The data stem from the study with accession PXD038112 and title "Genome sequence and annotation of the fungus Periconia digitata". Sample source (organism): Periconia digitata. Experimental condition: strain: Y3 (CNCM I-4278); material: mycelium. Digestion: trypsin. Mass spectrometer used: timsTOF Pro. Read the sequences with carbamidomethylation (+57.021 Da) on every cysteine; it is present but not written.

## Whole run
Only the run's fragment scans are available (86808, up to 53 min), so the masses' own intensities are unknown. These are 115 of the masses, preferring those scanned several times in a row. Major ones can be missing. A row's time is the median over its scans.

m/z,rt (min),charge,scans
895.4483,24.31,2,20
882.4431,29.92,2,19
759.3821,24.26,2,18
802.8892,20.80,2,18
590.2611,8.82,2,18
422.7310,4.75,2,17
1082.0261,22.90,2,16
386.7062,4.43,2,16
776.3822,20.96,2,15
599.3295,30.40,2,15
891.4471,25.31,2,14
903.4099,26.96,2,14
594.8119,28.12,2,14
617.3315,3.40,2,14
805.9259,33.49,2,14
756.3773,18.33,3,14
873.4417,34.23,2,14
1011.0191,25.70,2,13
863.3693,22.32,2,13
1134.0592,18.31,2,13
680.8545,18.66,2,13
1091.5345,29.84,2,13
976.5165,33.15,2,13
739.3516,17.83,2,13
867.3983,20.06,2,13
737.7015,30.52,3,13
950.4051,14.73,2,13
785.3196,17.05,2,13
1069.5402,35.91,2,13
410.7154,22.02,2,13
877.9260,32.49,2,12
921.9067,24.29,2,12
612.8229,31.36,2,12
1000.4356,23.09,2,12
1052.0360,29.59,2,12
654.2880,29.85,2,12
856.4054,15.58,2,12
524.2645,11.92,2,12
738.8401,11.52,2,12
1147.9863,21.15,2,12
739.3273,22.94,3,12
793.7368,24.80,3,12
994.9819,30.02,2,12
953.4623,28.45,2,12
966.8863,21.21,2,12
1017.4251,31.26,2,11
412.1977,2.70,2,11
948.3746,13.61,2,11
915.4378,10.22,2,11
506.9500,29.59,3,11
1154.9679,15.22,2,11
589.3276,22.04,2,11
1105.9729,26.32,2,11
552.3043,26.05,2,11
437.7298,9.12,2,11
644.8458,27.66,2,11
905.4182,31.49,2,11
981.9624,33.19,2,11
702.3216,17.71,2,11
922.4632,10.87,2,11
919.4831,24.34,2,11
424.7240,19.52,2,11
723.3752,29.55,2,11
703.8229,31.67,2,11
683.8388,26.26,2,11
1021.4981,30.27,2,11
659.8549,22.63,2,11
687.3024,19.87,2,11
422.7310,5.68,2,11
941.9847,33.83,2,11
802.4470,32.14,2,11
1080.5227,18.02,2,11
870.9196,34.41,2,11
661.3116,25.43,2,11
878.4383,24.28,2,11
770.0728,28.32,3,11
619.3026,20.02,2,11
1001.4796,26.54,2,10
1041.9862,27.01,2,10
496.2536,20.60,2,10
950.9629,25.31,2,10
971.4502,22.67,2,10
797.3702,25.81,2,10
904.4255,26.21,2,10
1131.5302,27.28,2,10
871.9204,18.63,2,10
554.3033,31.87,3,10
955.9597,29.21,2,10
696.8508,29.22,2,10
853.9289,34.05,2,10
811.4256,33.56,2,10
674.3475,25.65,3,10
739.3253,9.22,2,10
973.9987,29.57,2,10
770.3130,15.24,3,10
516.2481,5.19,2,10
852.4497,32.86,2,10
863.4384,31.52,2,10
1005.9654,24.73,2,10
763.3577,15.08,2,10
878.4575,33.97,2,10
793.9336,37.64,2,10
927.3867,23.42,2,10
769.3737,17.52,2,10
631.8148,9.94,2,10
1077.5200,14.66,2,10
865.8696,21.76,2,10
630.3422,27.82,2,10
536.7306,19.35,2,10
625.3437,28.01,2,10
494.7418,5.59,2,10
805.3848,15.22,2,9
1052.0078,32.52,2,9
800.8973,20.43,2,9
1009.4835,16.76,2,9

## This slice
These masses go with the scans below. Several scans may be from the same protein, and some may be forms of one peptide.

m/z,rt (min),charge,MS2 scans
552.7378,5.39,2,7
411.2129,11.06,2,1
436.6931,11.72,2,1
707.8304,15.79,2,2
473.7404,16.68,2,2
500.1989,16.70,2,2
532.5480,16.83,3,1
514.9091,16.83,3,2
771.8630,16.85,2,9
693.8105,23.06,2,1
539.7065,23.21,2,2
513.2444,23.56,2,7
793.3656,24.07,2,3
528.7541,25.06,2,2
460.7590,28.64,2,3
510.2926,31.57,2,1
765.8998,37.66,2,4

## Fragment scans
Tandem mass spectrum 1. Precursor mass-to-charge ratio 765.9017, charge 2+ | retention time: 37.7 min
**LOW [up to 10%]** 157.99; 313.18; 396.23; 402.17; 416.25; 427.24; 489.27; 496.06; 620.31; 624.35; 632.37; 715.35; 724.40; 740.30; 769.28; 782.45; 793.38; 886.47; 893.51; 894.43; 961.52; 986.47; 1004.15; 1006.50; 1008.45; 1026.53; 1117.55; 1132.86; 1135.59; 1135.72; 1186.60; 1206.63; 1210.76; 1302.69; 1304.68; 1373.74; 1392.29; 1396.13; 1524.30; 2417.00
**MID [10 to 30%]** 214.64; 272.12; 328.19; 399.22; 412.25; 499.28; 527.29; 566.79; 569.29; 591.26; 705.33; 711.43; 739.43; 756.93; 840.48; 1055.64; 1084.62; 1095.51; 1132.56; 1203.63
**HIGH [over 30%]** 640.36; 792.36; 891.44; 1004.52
Assigned peaks: 489.27 is y5; 705.33 is y7; 792.36 is y8; 891.44 is y9; 1004.52 is y10; 1132.56 is y11; 566.79 is y11^2; 1203.63 is y12; 1302.69 is y13; 328.19 is b3; 399.22 is b4; 527.29 is b5; 640.36 is b6; 739.43 is b7; 1186.60 is y12-17; 499.28 is a5; 711.43 is a7; 313.18 is AQI internal
Putative peptide: DIVAQIVSSEIGGDK
Certainty: 99%
From: Large ribosomal subunit protein uL18 C-terminal eukaryotes domain-containing protein (PDIGIT_LOCUS5438, A0A9W4UAL3)

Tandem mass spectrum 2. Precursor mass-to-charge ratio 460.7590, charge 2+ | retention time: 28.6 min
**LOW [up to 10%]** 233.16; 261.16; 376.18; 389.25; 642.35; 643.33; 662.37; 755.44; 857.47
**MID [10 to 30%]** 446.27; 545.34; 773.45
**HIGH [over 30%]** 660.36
Assigned peaks: 389.25 is y3; 446.27 is y4; 545.34 is y5; 660.36 is y6; 773.45 is y7; 261.16 is b2; 376.18 is b3; 642.35 is y6-18; 643.33 is y6-17; 755.44 is y7-18; 233.16 is a2
Putative peptide: FLDVGLTR
Certainty: 99%
From: Large ribosomal subunit protein uL18 C-terminal eukaryotes domain-containing protein (PDIGIT_LOCUS5438, A0A9W4UAL3)

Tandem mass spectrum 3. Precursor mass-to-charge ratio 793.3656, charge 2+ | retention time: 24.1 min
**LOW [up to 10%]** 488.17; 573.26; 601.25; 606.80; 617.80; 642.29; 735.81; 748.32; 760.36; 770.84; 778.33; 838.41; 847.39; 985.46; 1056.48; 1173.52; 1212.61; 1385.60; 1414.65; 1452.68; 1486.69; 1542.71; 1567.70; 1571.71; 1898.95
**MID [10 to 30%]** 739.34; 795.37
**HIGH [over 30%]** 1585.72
Assigned peaks: 642.29 is y5; 739.34 is y6; 838.41 is y7; 985.46 is y8; 1212.61 is y11; 606.80 is y11^2; 1414.65 is y13; 488.17 is b6; 601.25 is b7; 748.32 is b8; 847.39 is b9; 573.26 is a7; 1585.72 is precursor
Putative peptide: (carb)-GASDGGLFVPHSENR
Certainty: 85%
From: Large ribosomal subunit protein uL18 C-terminal eukaryotes domain-containing protein (PDIGIT_LOCUS5438, A0A9W4UAL3)

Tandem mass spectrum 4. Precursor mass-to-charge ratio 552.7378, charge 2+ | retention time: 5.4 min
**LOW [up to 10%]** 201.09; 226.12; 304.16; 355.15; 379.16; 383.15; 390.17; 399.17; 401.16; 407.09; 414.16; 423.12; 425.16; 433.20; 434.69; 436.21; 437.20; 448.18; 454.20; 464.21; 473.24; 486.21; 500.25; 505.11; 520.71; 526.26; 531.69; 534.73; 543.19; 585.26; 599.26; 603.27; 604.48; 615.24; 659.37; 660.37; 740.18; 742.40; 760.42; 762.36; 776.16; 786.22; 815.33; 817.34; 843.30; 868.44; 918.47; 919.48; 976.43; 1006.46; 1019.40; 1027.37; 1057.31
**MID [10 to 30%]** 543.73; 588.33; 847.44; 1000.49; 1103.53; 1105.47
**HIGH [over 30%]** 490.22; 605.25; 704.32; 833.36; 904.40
Assigned peaks: 304.16 is y2; 433.20 is y3; 490.22 is y4; 605.25 is y5; 704.32 is y6; 833.36 is y7; 904.40 is y8; 201.09 is b2; 401.16 is b4; 383.15 is b4-18; 543.73 is precursor-18^2
Putative peptide: EAAEVDGEER
Certainty: 99%
From: Large ribosomal subunit protein uL18 C-terminal eukaryotes domain-containing protein (PDIGIT_LOCUS5438, A0A9W4UAL3)

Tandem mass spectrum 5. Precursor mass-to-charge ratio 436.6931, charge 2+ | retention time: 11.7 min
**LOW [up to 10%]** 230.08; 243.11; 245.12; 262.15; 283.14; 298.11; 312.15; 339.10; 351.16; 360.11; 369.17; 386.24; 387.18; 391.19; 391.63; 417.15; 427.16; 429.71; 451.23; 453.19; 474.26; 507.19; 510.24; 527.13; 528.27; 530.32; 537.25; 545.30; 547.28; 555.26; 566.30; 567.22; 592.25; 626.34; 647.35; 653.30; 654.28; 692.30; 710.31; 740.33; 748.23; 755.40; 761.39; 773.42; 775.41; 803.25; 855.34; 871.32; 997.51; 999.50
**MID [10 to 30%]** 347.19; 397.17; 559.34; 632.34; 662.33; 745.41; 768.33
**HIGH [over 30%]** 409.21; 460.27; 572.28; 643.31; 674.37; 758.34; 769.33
Assigned peaks: 262.15 is y2; 409.21 is y3; 572.28 is y4; 643.31 is y5; 758.34 is y6; 230.08 is b2; 245.12 is y2-17; 555.26 is y4-17; 740.33 is y6-18
Putative peptide: NDAYFSR
Certainty: 99%
From: Large ribosomal subunit protein uL18 C-terminal eukaryotes domain-containing protein (PDIGIT_LOCUS5438, A0A9W4UAL3)

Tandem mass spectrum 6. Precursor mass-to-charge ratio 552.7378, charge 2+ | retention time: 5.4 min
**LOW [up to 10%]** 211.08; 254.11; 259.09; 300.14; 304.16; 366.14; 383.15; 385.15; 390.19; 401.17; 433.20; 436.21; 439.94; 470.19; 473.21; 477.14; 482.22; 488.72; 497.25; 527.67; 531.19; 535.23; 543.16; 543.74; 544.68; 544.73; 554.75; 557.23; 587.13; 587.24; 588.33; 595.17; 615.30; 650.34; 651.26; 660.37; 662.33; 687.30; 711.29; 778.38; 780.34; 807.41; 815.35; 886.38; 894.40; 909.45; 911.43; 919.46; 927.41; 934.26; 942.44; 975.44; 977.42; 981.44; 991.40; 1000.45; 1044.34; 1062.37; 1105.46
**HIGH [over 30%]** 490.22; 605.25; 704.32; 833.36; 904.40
The same precursor as scan 4 and at about the same time. Recurring here: that scan's b4, y2, y3, y4, y5, y6, y7 and y8.
Assigned peaks: 304.16 is y2; 433.20 is y3; 490.22 is y4; 605.25 is y5; 704.32 is y6; 833.36 is y7; 904.40 is y8; 975.44 is y9; 401.17 is b4; 587.24 is y5-18; 687.30 is y6-17; 815.35 is y7-18; 886.38 is y8-18; 254.11 is b3-18; 383.15 is b4-18; 482.22 is b5-18; 543.74 is precursor-18^2; 259.09 is EE internal
Putative peptide: EAAEVDGEER
Certainty: 99%
From: Large ribosomal subunit protein uL18 C-terminal eukaryotes domain-containing protein (PDIGIT_LOCUS5438, A0A9W4UAL3)

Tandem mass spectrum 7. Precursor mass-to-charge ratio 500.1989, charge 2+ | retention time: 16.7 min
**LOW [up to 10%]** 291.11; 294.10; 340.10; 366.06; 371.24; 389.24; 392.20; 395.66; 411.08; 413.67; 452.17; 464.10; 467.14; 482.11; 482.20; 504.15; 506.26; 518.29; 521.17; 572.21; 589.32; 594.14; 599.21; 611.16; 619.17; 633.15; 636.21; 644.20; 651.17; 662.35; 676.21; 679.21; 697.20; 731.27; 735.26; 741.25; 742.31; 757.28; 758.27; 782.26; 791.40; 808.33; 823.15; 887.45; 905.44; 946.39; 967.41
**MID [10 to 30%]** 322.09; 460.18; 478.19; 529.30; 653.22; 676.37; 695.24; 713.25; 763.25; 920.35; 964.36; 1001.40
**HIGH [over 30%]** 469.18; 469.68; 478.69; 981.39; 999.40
Assigned peaks: 757.28 is y6; 411.08 is b3; 482.11 is b4; 611.16 is b5; 371.24 is y3-18; 464.10 is b4-18
Putative peptide: ELDAETLR with an iron(III) ion in place of three protons (+52.911 Da) (unlocalised)
Certainty: 40%
From: Large ribosomal subunit protein uL18 C-terminal eukaryotes domain-containing protein (PDIGIT_LOCUS5438, A0A9W4UAL3), if the peptide is right

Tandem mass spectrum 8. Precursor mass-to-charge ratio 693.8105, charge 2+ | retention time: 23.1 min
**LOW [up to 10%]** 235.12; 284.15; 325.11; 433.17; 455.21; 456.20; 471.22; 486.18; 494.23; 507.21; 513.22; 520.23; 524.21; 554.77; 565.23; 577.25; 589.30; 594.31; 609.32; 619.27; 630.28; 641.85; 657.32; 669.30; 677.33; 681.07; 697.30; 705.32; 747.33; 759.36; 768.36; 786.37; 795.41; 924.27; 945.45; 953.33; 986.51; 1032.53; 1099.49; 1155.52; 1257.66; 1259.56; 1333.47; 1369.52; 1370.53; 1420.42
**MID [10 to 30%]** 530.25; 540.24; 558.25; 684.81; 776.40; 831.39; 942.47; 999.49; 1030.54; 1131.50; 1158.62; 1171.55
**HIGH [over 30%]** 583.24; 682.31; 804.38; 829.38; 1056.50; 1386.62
Assigned peaks: 486.18 is y4; 583.24 is y5; 682.31 is y6; 829.38 is y7; 942.47 is y8; 999.49 is y9; 1056.50 is y10; 1171.55 is y11; 558.25 is b7; 705.32 is b8; 804.38 is b9; 565.23 is y5-18; 540.24 is b7-18; 786.37 is b9-18; 684.81 is precursor-18^2; 1386.62 is precursor; 235.12 is PH internal
Putative peptide: GASDGGLFVPHSEN
Certainty: 99%
From: Large ribosomal subunit protein uL18 C-terminal eukaryotes domain-containing protein (PDIGIT_LOCUS5438, A0A9W4UAL3)

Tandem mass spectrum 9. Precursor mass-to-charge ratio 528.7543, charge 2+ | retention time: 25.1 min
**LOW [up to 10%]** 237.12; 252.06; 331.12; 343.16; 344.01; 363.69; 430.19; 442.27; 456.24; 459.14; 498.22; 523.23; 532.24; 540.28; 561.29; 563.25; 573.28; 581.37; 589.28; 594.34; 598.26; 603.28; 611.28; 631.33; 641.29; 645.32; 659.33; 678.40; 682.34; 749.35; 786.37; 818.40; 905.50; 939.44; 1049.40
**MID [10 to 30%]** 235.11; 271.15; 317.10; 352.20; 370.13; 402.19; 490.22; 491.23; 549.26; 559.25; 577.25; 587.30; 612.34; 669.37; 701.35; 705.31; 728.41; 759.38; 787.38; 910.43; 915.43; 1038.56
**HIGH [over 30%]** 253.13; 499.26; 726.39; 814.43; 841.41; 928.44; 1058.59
Relative to scan 8, the neutral mass is about 330.11 Da lighter. Shared peaks include that scan's b8. Moved by the same mass: scan 8's y5 to 253.13 (y2 here), y6 to 352.20 (y3 here), y7 to 499.26 (y4 here), y8 to 612.34 (y5 here), y9 to 669.37 (y6 here).
Assigned peaks: 253.13 is y2; 352.20 is y3; 499.26 is y4; 612.34 is y5; 669.37 is y6; 726.39 is y7; 841.41 is y8; 928.44 is y9; 331.12 is b4; 705.31 is b8; 910.43 is y9-18; 370.13 is b5-18; 786.37 is b9-18
Putative peptide: GASDGGLFVPH
Certainty: 99%
From: Large ribosomal subunit protein uL18 C-terminal eukaryotes domain-containing protein (PDIGIT_LOCUS5438, A0A9W4UAL3)

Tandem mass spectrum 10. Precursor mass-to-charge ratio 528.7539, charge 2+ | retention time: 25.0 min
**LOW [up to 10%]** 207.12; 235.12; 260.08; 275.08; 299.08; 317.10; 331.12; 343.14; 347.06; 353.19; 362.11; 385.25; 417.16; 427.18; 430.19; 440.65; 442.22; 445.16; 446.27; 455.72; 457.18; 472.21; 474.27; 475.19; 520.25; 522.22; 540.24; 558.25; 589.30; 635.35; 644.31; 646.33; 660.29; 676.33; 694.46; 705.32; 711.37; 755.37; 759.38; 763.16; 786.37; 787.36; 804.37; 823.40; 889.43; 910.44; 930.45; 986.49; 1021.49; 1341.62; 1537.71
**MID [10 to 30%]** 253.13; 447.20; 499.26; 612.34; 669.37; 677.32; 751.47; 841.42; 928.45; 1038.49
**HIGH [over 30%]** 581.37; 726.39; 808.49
Same precursor as scan 9 and at about the same time. The peaks in common include scan 9's b8, y2, y4, y5, y6, y7, y8 and y9.
Assigned peaks: 253.13 is y2; 499.26 is y4; 612.34 is y5; 669.37 is y6; 726.39 is y7; 841.42 is y8; 928.45 is y9; 331.12 is b4; 445.16 is b6; 558.25 is b7; 705.32 is b8; 804.37 is b9; 235.12 is y2-18; 823.40 is y8-18; 910.44 is y9-18; 455.72 is y9-18^2; 540.24 is b7-18; 786.37 is b9-18; 677.32 is a8; 520.25 is precursor-17^2
Putative peptide: GASDGGLFVPH
Certainty: 99%
From: Large ribosomal subunit protein uL18 C-terminal eukaryotes domain-containing protein (PDIGIT_LOCUS5438, A0A9W4UAL3)

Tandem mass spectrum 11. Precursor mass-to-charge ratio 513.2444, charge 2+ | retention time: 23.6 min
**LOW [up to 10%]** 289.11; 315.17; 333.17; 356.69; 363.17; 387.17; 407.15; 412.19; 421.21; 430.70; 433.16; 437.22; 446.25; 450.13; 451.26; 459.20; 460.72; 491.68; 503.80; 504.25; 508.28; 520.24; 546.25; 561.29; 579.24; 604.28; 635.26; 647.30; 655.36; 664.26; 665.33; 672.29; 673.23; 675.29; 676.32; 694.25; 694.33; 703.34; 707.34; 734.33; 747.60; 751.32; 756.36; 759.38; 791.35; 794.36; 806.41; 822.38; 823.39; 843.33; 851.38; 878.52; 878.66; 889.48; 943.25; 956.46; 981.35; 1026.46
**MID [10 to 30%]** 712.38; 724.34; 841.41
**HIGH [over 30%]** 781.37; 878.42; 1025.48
Assigned peaks: 333.17 is y3; 446.25 is y4; 561.29 is y5; 724.34 is y6; 781.37 is y7; 878.42 is y8; 822.38 is b7; 315.17 is y3-18; 707.34 is y6-17; 430.70 is y8-18^2; 794.36 is a7; 504.25 is precursor-18^2; 1025.48 is precursor; 546.25 is PGYDI internal; 675.29 is PGYDIE internal
Putative peptide: FPGYDIEGK
Certainty: 99%
From: Large ribosomal subunit protein uL18 C-terminal eukaryotes domain-containing protein (PDIGIT_LOCUS5438, A0A9W4UAL3)

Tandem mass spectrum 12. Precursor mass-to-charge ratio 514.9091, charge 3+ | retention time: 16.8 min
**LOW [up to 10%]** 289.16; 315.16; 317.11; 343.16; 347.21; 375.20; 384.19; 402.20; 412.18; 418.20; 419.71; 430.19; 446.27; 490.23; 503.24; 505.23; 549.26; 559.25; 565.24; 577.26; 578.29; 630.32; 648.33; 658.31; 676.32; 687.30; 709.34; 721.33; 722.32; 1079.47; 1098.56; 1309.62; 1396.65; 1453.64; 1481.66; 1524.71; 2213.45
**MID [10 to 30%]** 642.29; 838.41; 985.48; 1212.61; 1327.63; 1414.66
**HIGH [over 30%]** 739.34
Against scan 3, this peptide measures about 43.01 Da lighter. The peaks in common include that scan's y5, y6, y7, y11 and y13.
Assigned peaks: 289.16 is y2; 418.20 is y3; 505.23 is y4; 642.29 is y5; 739.34 is y6; 838.41 is y7; 419.71 is y7^2; 985.48 is y8; 1098.56 is y9; 578.29 is y10^2; 1212.61 is y11; 1327.63 is y12; 1414.66 is y13; 721.33 is y6-18; 722.32 is y6-17; 1309.62 is y12-18; 1396.65 is y13-18; 317.11 is SDGG internal; 343.16 is DGGL internal; 375.20 is GGLF internal
Putative peptide: GASDGGLFVPHSENR
Certainty: 99%
From: Large ribosomal subunit protein uL18 C-terminal eukaryotes domain-containing protein (PDIGIT_LOCUS5438, A0A9W4UAL3)

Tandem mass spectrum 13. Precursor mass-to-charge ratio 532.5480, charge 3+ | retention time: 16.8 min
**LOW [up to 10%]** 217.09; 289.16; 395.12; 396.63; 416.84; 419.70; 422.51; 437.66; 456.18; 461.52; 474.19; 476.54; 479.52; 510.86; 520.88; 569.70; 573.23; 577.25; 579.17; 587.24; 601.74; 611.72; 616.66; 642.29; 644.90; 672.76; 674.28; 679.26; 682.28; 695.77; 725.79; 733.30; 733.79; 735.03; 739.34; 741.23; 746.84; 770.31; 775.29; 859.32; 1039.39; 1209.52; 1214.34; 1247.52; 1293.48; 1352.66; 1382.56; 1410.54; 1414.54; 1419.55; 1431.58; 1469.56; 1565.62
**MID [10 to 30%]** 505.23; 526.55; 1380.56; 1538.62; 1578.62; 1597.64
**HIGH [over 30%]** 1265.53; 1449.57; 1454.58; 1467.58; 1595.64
Relative to scan 12, the neutral mass is about 52.92 Da heavier. The peaks in common include scan 12's y4, y5, y6 and y7^2. Moved by the same mass: scan 12's y12 to 1380.56, y13 to 1467.58.
Assigned peaks: 505.23 is y4; 642.29 is y5; 739.34 is y6; 419.70 is y7^2; 1380.56 is y12; 1467.58 is y13; 1538.62 is y14; 1449.57 is y13-18; 725.79 is y13-17^2; 526.55 is precursor-18^3; 1595.64 is precursor
Putative peptide: GASDGGLFVPHSENR and an iron(III) ion in place of three protons (+52.911 Da), position not fixed by the fragments
Certainty: 90%
From: Large ribosomal subunit protein uL18 C-terminal eukaryotes domain-containing protein (PDIGIT_LOCUS5438, A0A9W4UAL3)

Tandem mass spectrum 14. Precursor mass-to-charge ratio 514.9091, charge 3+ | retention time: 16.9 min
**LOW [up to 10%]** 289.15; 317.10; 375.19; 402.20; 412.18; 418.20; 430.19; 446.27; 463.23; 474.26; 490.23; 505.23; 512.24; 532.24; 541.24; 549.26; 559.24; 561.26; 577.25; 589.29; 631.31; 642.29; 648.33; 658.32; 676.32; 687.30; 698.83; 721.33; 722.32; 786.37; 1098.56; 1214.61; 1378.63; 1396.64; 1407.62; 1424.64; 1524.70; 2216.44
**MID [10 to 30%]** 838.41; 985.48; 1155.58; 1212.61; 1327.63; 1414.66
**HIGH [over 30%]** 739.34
The same precursor as scan 12 and at about the same time. Recurring here: that scan's y4, y5, y6, y7, y8, y9, y12 and y13.
Assigned peaks: 418.20 is y3; 505.23 is y4; 642.29 is y5; 739.34 is y6; 838.41 is y7; 985.48 is y8; 1098.56 is y9; 1155.58 is y10; 1327.63 is y12; 1414.66 is y13; 721.33 is y6-18; 722.32 is y6-17; 698.83 is y13-18^2; 687.30 is b8-18; 786.37 is b9-18
Putative peptide: GASDGGLFVPHSENR
Certainty: 99%
From: Large ribosomal subunit protein uL18 C-terminal eukaryotes domain-containing protein (PDIGIT_LOCUS5438, A0A9W4UAL3)

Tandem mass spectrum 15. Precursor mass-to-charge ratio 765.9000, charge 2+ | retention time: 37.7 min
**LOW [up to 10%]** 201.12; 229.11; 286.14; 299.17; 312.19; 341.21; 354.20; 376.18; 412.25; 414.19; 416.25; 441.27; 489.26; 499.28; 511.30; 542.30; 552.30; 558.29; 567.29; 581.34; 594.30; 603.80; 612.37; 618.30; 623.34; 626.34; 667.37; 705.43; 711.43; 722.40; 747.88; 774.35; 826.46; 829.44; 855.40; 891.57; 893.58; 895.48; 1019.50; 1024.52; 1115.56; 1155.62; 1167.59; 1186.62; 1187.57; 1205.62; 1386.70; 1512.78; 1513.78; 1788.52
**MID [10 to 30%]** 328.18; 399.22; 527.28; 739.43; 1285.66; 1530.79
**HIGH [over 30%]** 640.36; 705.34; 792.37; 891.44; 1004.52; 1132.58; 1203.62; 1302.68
The same precursor as scan 1 and at about the same time. Recurring here: scan 1's y5, y7, y8, y9, y10, y11, y12 and y13.
Assigned peaks: 376.18 is y4; 489.26 is y5; 618.30 is y6; 705.34 is y7; 792.37 is y8; 891.44 is y9; 1004.52 is y10; 1132.58 is y11; 1203.62 is y12; 1302.68 is y13; 229.11 is b2; 328.18 is b3; 399.22 is b4; 527.28 is b5; 640.36 is b6; 739.43 is b7; 826.46 is b8; 1155.62 is b11; 774.35 is y8-18; 1285.66 is y13-17; 623.34 is b6-17; 722.40 is b7-17; 895.48 is b9-18; 1024.52 is b10-18; 201.12 is a2; 499.28 is a5; 612.37 is a6; 711.43 is a7; 1530.79 is precursor; 299.17 is VAQ internal; 412.25 is IVAQ internal
Putative peptide: DIVAQIVSSEIGGDK
Certainty: 99%
From: Large ribosomal subunit protein uL18 C-terminal eukaryotes domain-containing protein (PDIGIT_LOCUS5438, A0A9W4UAL3)

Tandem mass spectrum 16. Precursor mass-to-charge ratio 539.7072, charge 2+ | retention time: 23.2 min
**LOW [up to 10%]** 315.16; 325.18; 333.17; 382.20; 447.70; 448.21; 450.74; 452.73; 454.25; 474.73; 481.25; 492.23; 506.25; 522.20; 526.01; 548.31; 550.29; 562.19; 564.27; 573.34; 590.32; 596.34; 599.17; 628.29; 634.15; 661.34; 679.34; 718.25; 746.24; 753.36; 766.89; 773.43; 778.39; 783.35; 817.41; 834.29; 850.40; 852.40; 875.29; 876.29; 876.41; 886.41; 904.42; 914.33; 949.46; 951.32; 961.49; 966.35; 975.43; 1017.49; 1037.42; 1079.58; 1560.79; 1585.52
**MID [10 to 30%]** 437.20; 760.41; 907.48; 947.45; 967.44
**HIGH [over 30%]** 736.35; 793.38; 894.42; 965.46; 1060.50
Assigned peaks: no ion series assigned
Putative peptide: no peptide assigned

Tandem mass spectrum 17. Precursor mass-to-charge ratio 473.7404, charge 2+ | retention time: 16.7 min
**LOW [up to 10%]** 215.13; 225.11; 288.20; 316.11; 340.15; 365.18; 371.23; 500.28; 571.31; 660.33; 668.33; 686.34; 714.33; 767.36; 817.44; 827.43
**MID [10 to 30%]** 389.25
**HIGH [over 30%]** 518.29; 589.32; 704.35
Assigned peaks: 288.20 is y2; 389.25 is y3; 518.29 is y4; 589.32 is y5; 704.35 is y6; 817.44 is y7; 371.23 is y3-18; 500.28 is y4-18; 686.34 is y6-18; 340.15 is b3-18; 215.13 is a2; 316.11 is DAE internal
Putative peptide: ELDAETLR
Certainty: 99%
From: Large ribosomal subunit protein uL18 C-terminal eukaryotes domain-containing protein (PDIGIT_LOCUS5438, A0A9W4UAL3)

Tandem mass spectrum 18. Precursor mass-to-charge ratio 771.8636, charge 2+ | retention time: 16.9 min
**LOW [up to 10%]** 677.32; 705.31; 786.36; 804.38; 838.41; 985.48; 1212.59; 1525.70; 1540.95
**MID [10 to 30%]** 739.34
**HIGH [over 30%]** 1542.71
Same neutral mass as scan 12, in a different charge state and at about the same time. The peaks in common include scan 12's y6, y7, y8 and y11.
Assigned peaks: 739.34 is y6; 838.41 is y7; 985.48 is y8; 1212.59 is y11; 705.31 is b8; 804.38 is b9; 786.36 is b9-18; 677.32 is a8; 1542.71 is precursor
Putative peptide: GASDGGLFVPHSENR
Certainty: 90%
From: Large ribosomal subunit protein uL18 C-terminal eukaryotes domain-containing protein (PDIGIT_LOCUS5438, A0A9W4UAL3)

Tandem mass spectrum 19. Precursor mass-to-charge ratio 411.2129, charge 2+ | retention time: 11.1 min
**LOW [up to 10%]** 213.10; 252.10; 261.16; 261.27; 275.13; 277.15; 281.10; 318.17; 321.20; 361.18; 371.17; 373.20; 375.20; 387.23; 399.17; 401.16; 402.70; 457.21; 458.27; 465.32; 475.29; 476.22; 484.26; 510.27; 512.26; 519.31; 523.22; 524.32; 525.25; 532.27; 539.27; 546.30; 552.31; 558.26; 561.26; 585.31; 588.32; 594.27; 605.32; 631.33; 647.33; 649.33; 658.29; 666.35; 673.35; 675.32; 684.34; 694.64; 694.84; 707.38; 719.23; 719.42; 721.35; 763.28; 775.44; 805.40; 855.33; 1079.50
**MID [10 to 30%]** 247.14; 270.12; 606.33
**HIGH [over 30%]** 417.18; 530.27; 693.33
Assigned peaks: 213.10 is y2; 270.12 is y3; 417.18 is y4; 530.27 is y5; 693.33 is y6; 552.31 is b4; 666.35 is b6; 252.10 is y3-18; 399.17 is y4-18; 275.13 is b2-17; 387.23 is b3-18; 649.33 is b6-17; 524.32 is a4; 402.70 is precursor-17^2; 261.16 is IF internal; 277.15 is YI internal; 375.20 is IFGG internal
Putative peptide: KYIFGGH
Certainty: 99%
From: Large ribosomal subunit protein uL18 C-terminal eukaryotes domain-containing protein (PDIGIT_LOCUS5438, A0A9W4UAL3)

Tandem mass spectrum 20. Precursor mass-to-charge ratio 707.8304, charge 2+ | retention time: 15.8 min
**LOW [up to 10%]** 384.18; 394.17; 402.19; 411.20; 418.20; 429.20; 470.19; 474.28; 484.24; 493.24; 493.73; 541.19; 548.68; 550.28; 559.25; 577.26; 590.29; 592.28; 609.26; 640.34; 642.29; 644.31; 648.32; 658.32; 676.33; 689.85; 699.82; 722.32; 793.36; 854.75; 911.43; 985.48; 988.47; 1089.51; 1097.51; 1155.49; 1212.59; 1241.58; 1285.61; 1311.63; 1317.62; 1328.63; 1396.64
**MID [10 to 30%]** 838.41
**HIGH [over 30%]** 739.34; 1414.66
Relative to scan 12, the neutral mass is about 128.06 Da lighter. The peaks in common include that scan's y3, y5, y6, y7 and y8.
Assigned peaks: 418.20 is y3; 642.29 is y5; 739.34 is y6; 838.41 is y7; 985.48 is y8; 493.24 is y8^2; 577.26 is b6; 676.33 is b7; 722.32 is y6-17; 484.24 is y8-18^2; 559.25 is b6-18; 658.32 is b7-18; 1414.66 is precursor
Putative peptide: SDGGLFVPHSENR
Certainty: 90%
From: Large ribosomal subunit protein uL18 C-terminal eukaryotes domain-containing protein (PDIGIT_LOCUS5438, A0A9W4UAL3)

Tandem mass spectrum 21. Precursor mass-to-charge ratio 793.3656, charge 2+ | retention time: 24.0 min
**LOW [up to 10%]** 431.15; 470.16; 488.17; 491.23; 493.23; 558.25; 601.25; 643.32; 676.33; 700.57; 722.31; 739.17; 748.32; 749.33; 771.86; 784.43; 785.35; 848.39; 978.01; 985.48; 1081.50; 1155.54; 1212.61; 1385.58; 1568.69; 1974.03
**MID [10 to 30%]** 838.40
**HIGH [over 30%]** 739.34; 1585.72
Same precursor as scan 3 and at about the same time. Recurring here: scan 3's b6, b7, b8, y6, y7 and y11.
Assigned peaks: 739.34 is y6; 838.40 is y7; 985.48 is y8; 493.23 is y8^2; 1212.61 is y11; 431.15 is b5; 488.17 is b6; 601.25 is b7; 748.32 is b8; 1081.50 is b11; 722.31 is y6-17; 470.16 is b6-18; 1585.72 is precursor
Putative peptide: (carb)-GASDGGLFVPHSENR
Certainty: 85%
From: Large ribosomal subunit protein uL18 C-terminal eukaryotes domain-containing protein (PDIGIT_LOCUS5438, A0A9W4UAL3)

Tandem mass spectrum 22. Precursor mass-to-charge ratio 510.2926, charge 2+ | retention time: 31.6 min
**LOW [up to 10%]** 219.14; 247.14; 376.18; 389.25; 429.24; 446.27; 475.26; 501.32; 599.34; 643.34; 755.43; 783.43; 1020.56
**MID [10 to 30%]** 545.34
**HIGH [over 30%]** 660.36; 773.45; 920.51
Compared with scan 2, the neutral mass is about 99.07 Da heavier. Recurring here: scan 2's y3, y4, y5, y6 and y7. Moved by the same mass: scan 2's b3 to 475.26 (b4 here).
Assigned peaks: 389.25 is y3; 446.27 is y4; 545.34 is y5; 660.36 is y6; 773.45 is y7; 920.51 is y8; 247.14 is b2; 475.26 is b4; 429.24 is y4-17; 643.34 is y6-17; 755.43 is y7-18; 219.14 is a2; 376.18 is FLD internal
Putative peptide: VFLDVGLTR
Certainty: 99%
From: Large ribosomal subunit protein uL18 C-terminal eukaryotes domain-containing protein (PDIGIT_LOCUS5438, A0A9W4UAL3)

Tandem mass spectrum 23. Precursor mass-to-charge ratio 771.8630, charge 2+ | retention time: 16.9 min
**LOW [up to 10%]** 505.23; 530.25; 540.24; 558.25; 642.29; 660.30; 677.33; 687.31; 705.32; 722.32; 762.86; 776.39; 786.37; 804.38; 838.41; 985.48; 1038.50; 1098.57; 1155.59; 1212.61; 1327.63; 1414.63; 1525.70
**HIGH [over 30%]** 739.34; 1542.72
Same precursor as scan 18 and at about the same time. Recurring here: scan 18's b8, b9, y6, y7, y8 and y11.
Assigned peaks: 505.23 is y4; 642.29 is y5; 739.34 is y6; 838.41 is y7; 985.48 is y8; 1098.57 is y9; 1155.59 is y10; 1212.61 is y11; 1327.63 is y12; 558.25 is b7; 705.32 is b8; 804.38 is b9; 1038.50 is b11; 722.32 is y6-17; 540.24 is b7-18; 687.31 is b8-18; 786.37 is b9-18; 530.25 is a7; 677.33 is a8; 776.39 is a9; 762.86 is precursor-18^2; 1542.72 is precursor
Putative peptide: GASDGGLFVPHSENR
Certainty: 99%
From: Large ribosomal subunit protein uL18 C-terminal eukaryotes domain-containing protein (PDIGIT_LOCUS5438, A0A9W4UAL3)

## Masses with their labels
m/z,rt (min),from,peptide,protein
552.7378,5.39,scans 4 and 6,EAAEVDGEER,Large ribosomal subunit protein uL18 C-terminal eukaryotes domain-containing protein (A0A9W4UAL3)
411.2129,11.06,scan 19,KYIFGGH,Large ribosomal subunit protein uL18 C-terminal eukaryotes domain-containing protein (A0A9W4UAL3)
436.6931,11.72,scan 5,NDAYFSR,Large ribosomal subunit protein uL18 C-terminal eukaryotes domain-containing protein (A0A9W4UAL3)
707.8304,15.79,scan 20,SDGGLFVPHSENR,Large ribosomal subunit protein uL18 C-terminal eukaryotes domain-containing protein (A0A9W4UAL3)
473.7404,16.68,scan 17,ELDAETLR,Large ribosomal subunit protein uL18 C-terminal eukaryotes domain-containing protein (A0A9W4UAL3)
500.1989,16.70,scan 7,"ELDAETLR, carrying an iron(III) ion in place of three protons (+52.911 Da) at an undetermined site (only a guess)","Large ribosomal subunit protein uL18 C-terminal eukaryotes domain-containing protein (A0A9W4UAL3), if the peptide is right"
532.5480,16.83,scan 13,GASDGGLFVPHSENR with an iron(III) ion in place of three protons (+52.911 Da) (unlocalised),Large ribosomal subunit protein uL18 C-terminal eukaryotes domain-containing protein (A0A9W4UAL3)
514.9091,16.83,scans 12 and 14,GASDGGLFVPHSENR,Large ribosomal subunit protein uL18 C-terminal eukaryotes domain-containing protein (A0A9W4UAL3)
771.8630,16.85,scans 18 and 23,GASDGGLFVPHSENR,Large ribosomal subunit protein uL18 C-terminal eukaryotes domain-containing protein (A0A9W4UAL3)
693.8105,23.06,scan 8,GASDGGLFVPHSEN,Large ribosomal subunit protein uL18 C-terminal eukaryotes domain-containing protein (A0A9W4UAL3)
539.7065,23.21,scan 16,no label,-
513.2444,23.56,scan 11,FPGYDIEGK,Large ribosomal subunit protein uL18 C-terminal eukaryotes domain-containing protein (A0A9W4UAL3)
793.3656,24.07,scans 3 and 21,(carb)-GASDGGLFVPHSENR,Large ribosomal subunit protein uL18 C-terminal eukaryotes domain-containing protein (A0A9W4UAL3)
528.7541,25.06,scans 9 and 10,GASDGGLFVPH,Large ribosomal subunit protein uL18 C-terminal eukaryotes domain-containing protein (A0A9W4UAL3)
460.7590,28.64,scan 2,FLDVGLTR,Large ribosomal subunit protein uL18 C-terminal eukaryotes domain-containing protein (A0A9W4UAL3)
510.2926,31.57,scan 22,VFLDVGLTR,Large ribosomal subunit protein uL18 C-terminal eukaryotes domain-containing protein (A0A9W4UAL3)
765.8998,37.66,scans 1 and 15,DIVAQIVSSEIGGDK,Large ribosomal subunit protein uL18 C-terminal eukaryotes domain-containing protein (A0A9W4UAL3)

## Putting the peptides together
- Scans 1, 2, 3, 4, 5, 6, 8, 9, 10, 11, 12, 13, 14, 15, 17, 18, 19, 20, 21, 22 and 23: 12 peptides of Large ribosomal subunit protein uL18 C-terminal eukaryotes domain-containing protein (PDIGIT_LOCUS5438, A0A9W4UAL3). These scans cover residues 9-15, 59-73, 133-142, 147-155 and 168-206 of its 300 residues. Scan 7 may belong here too.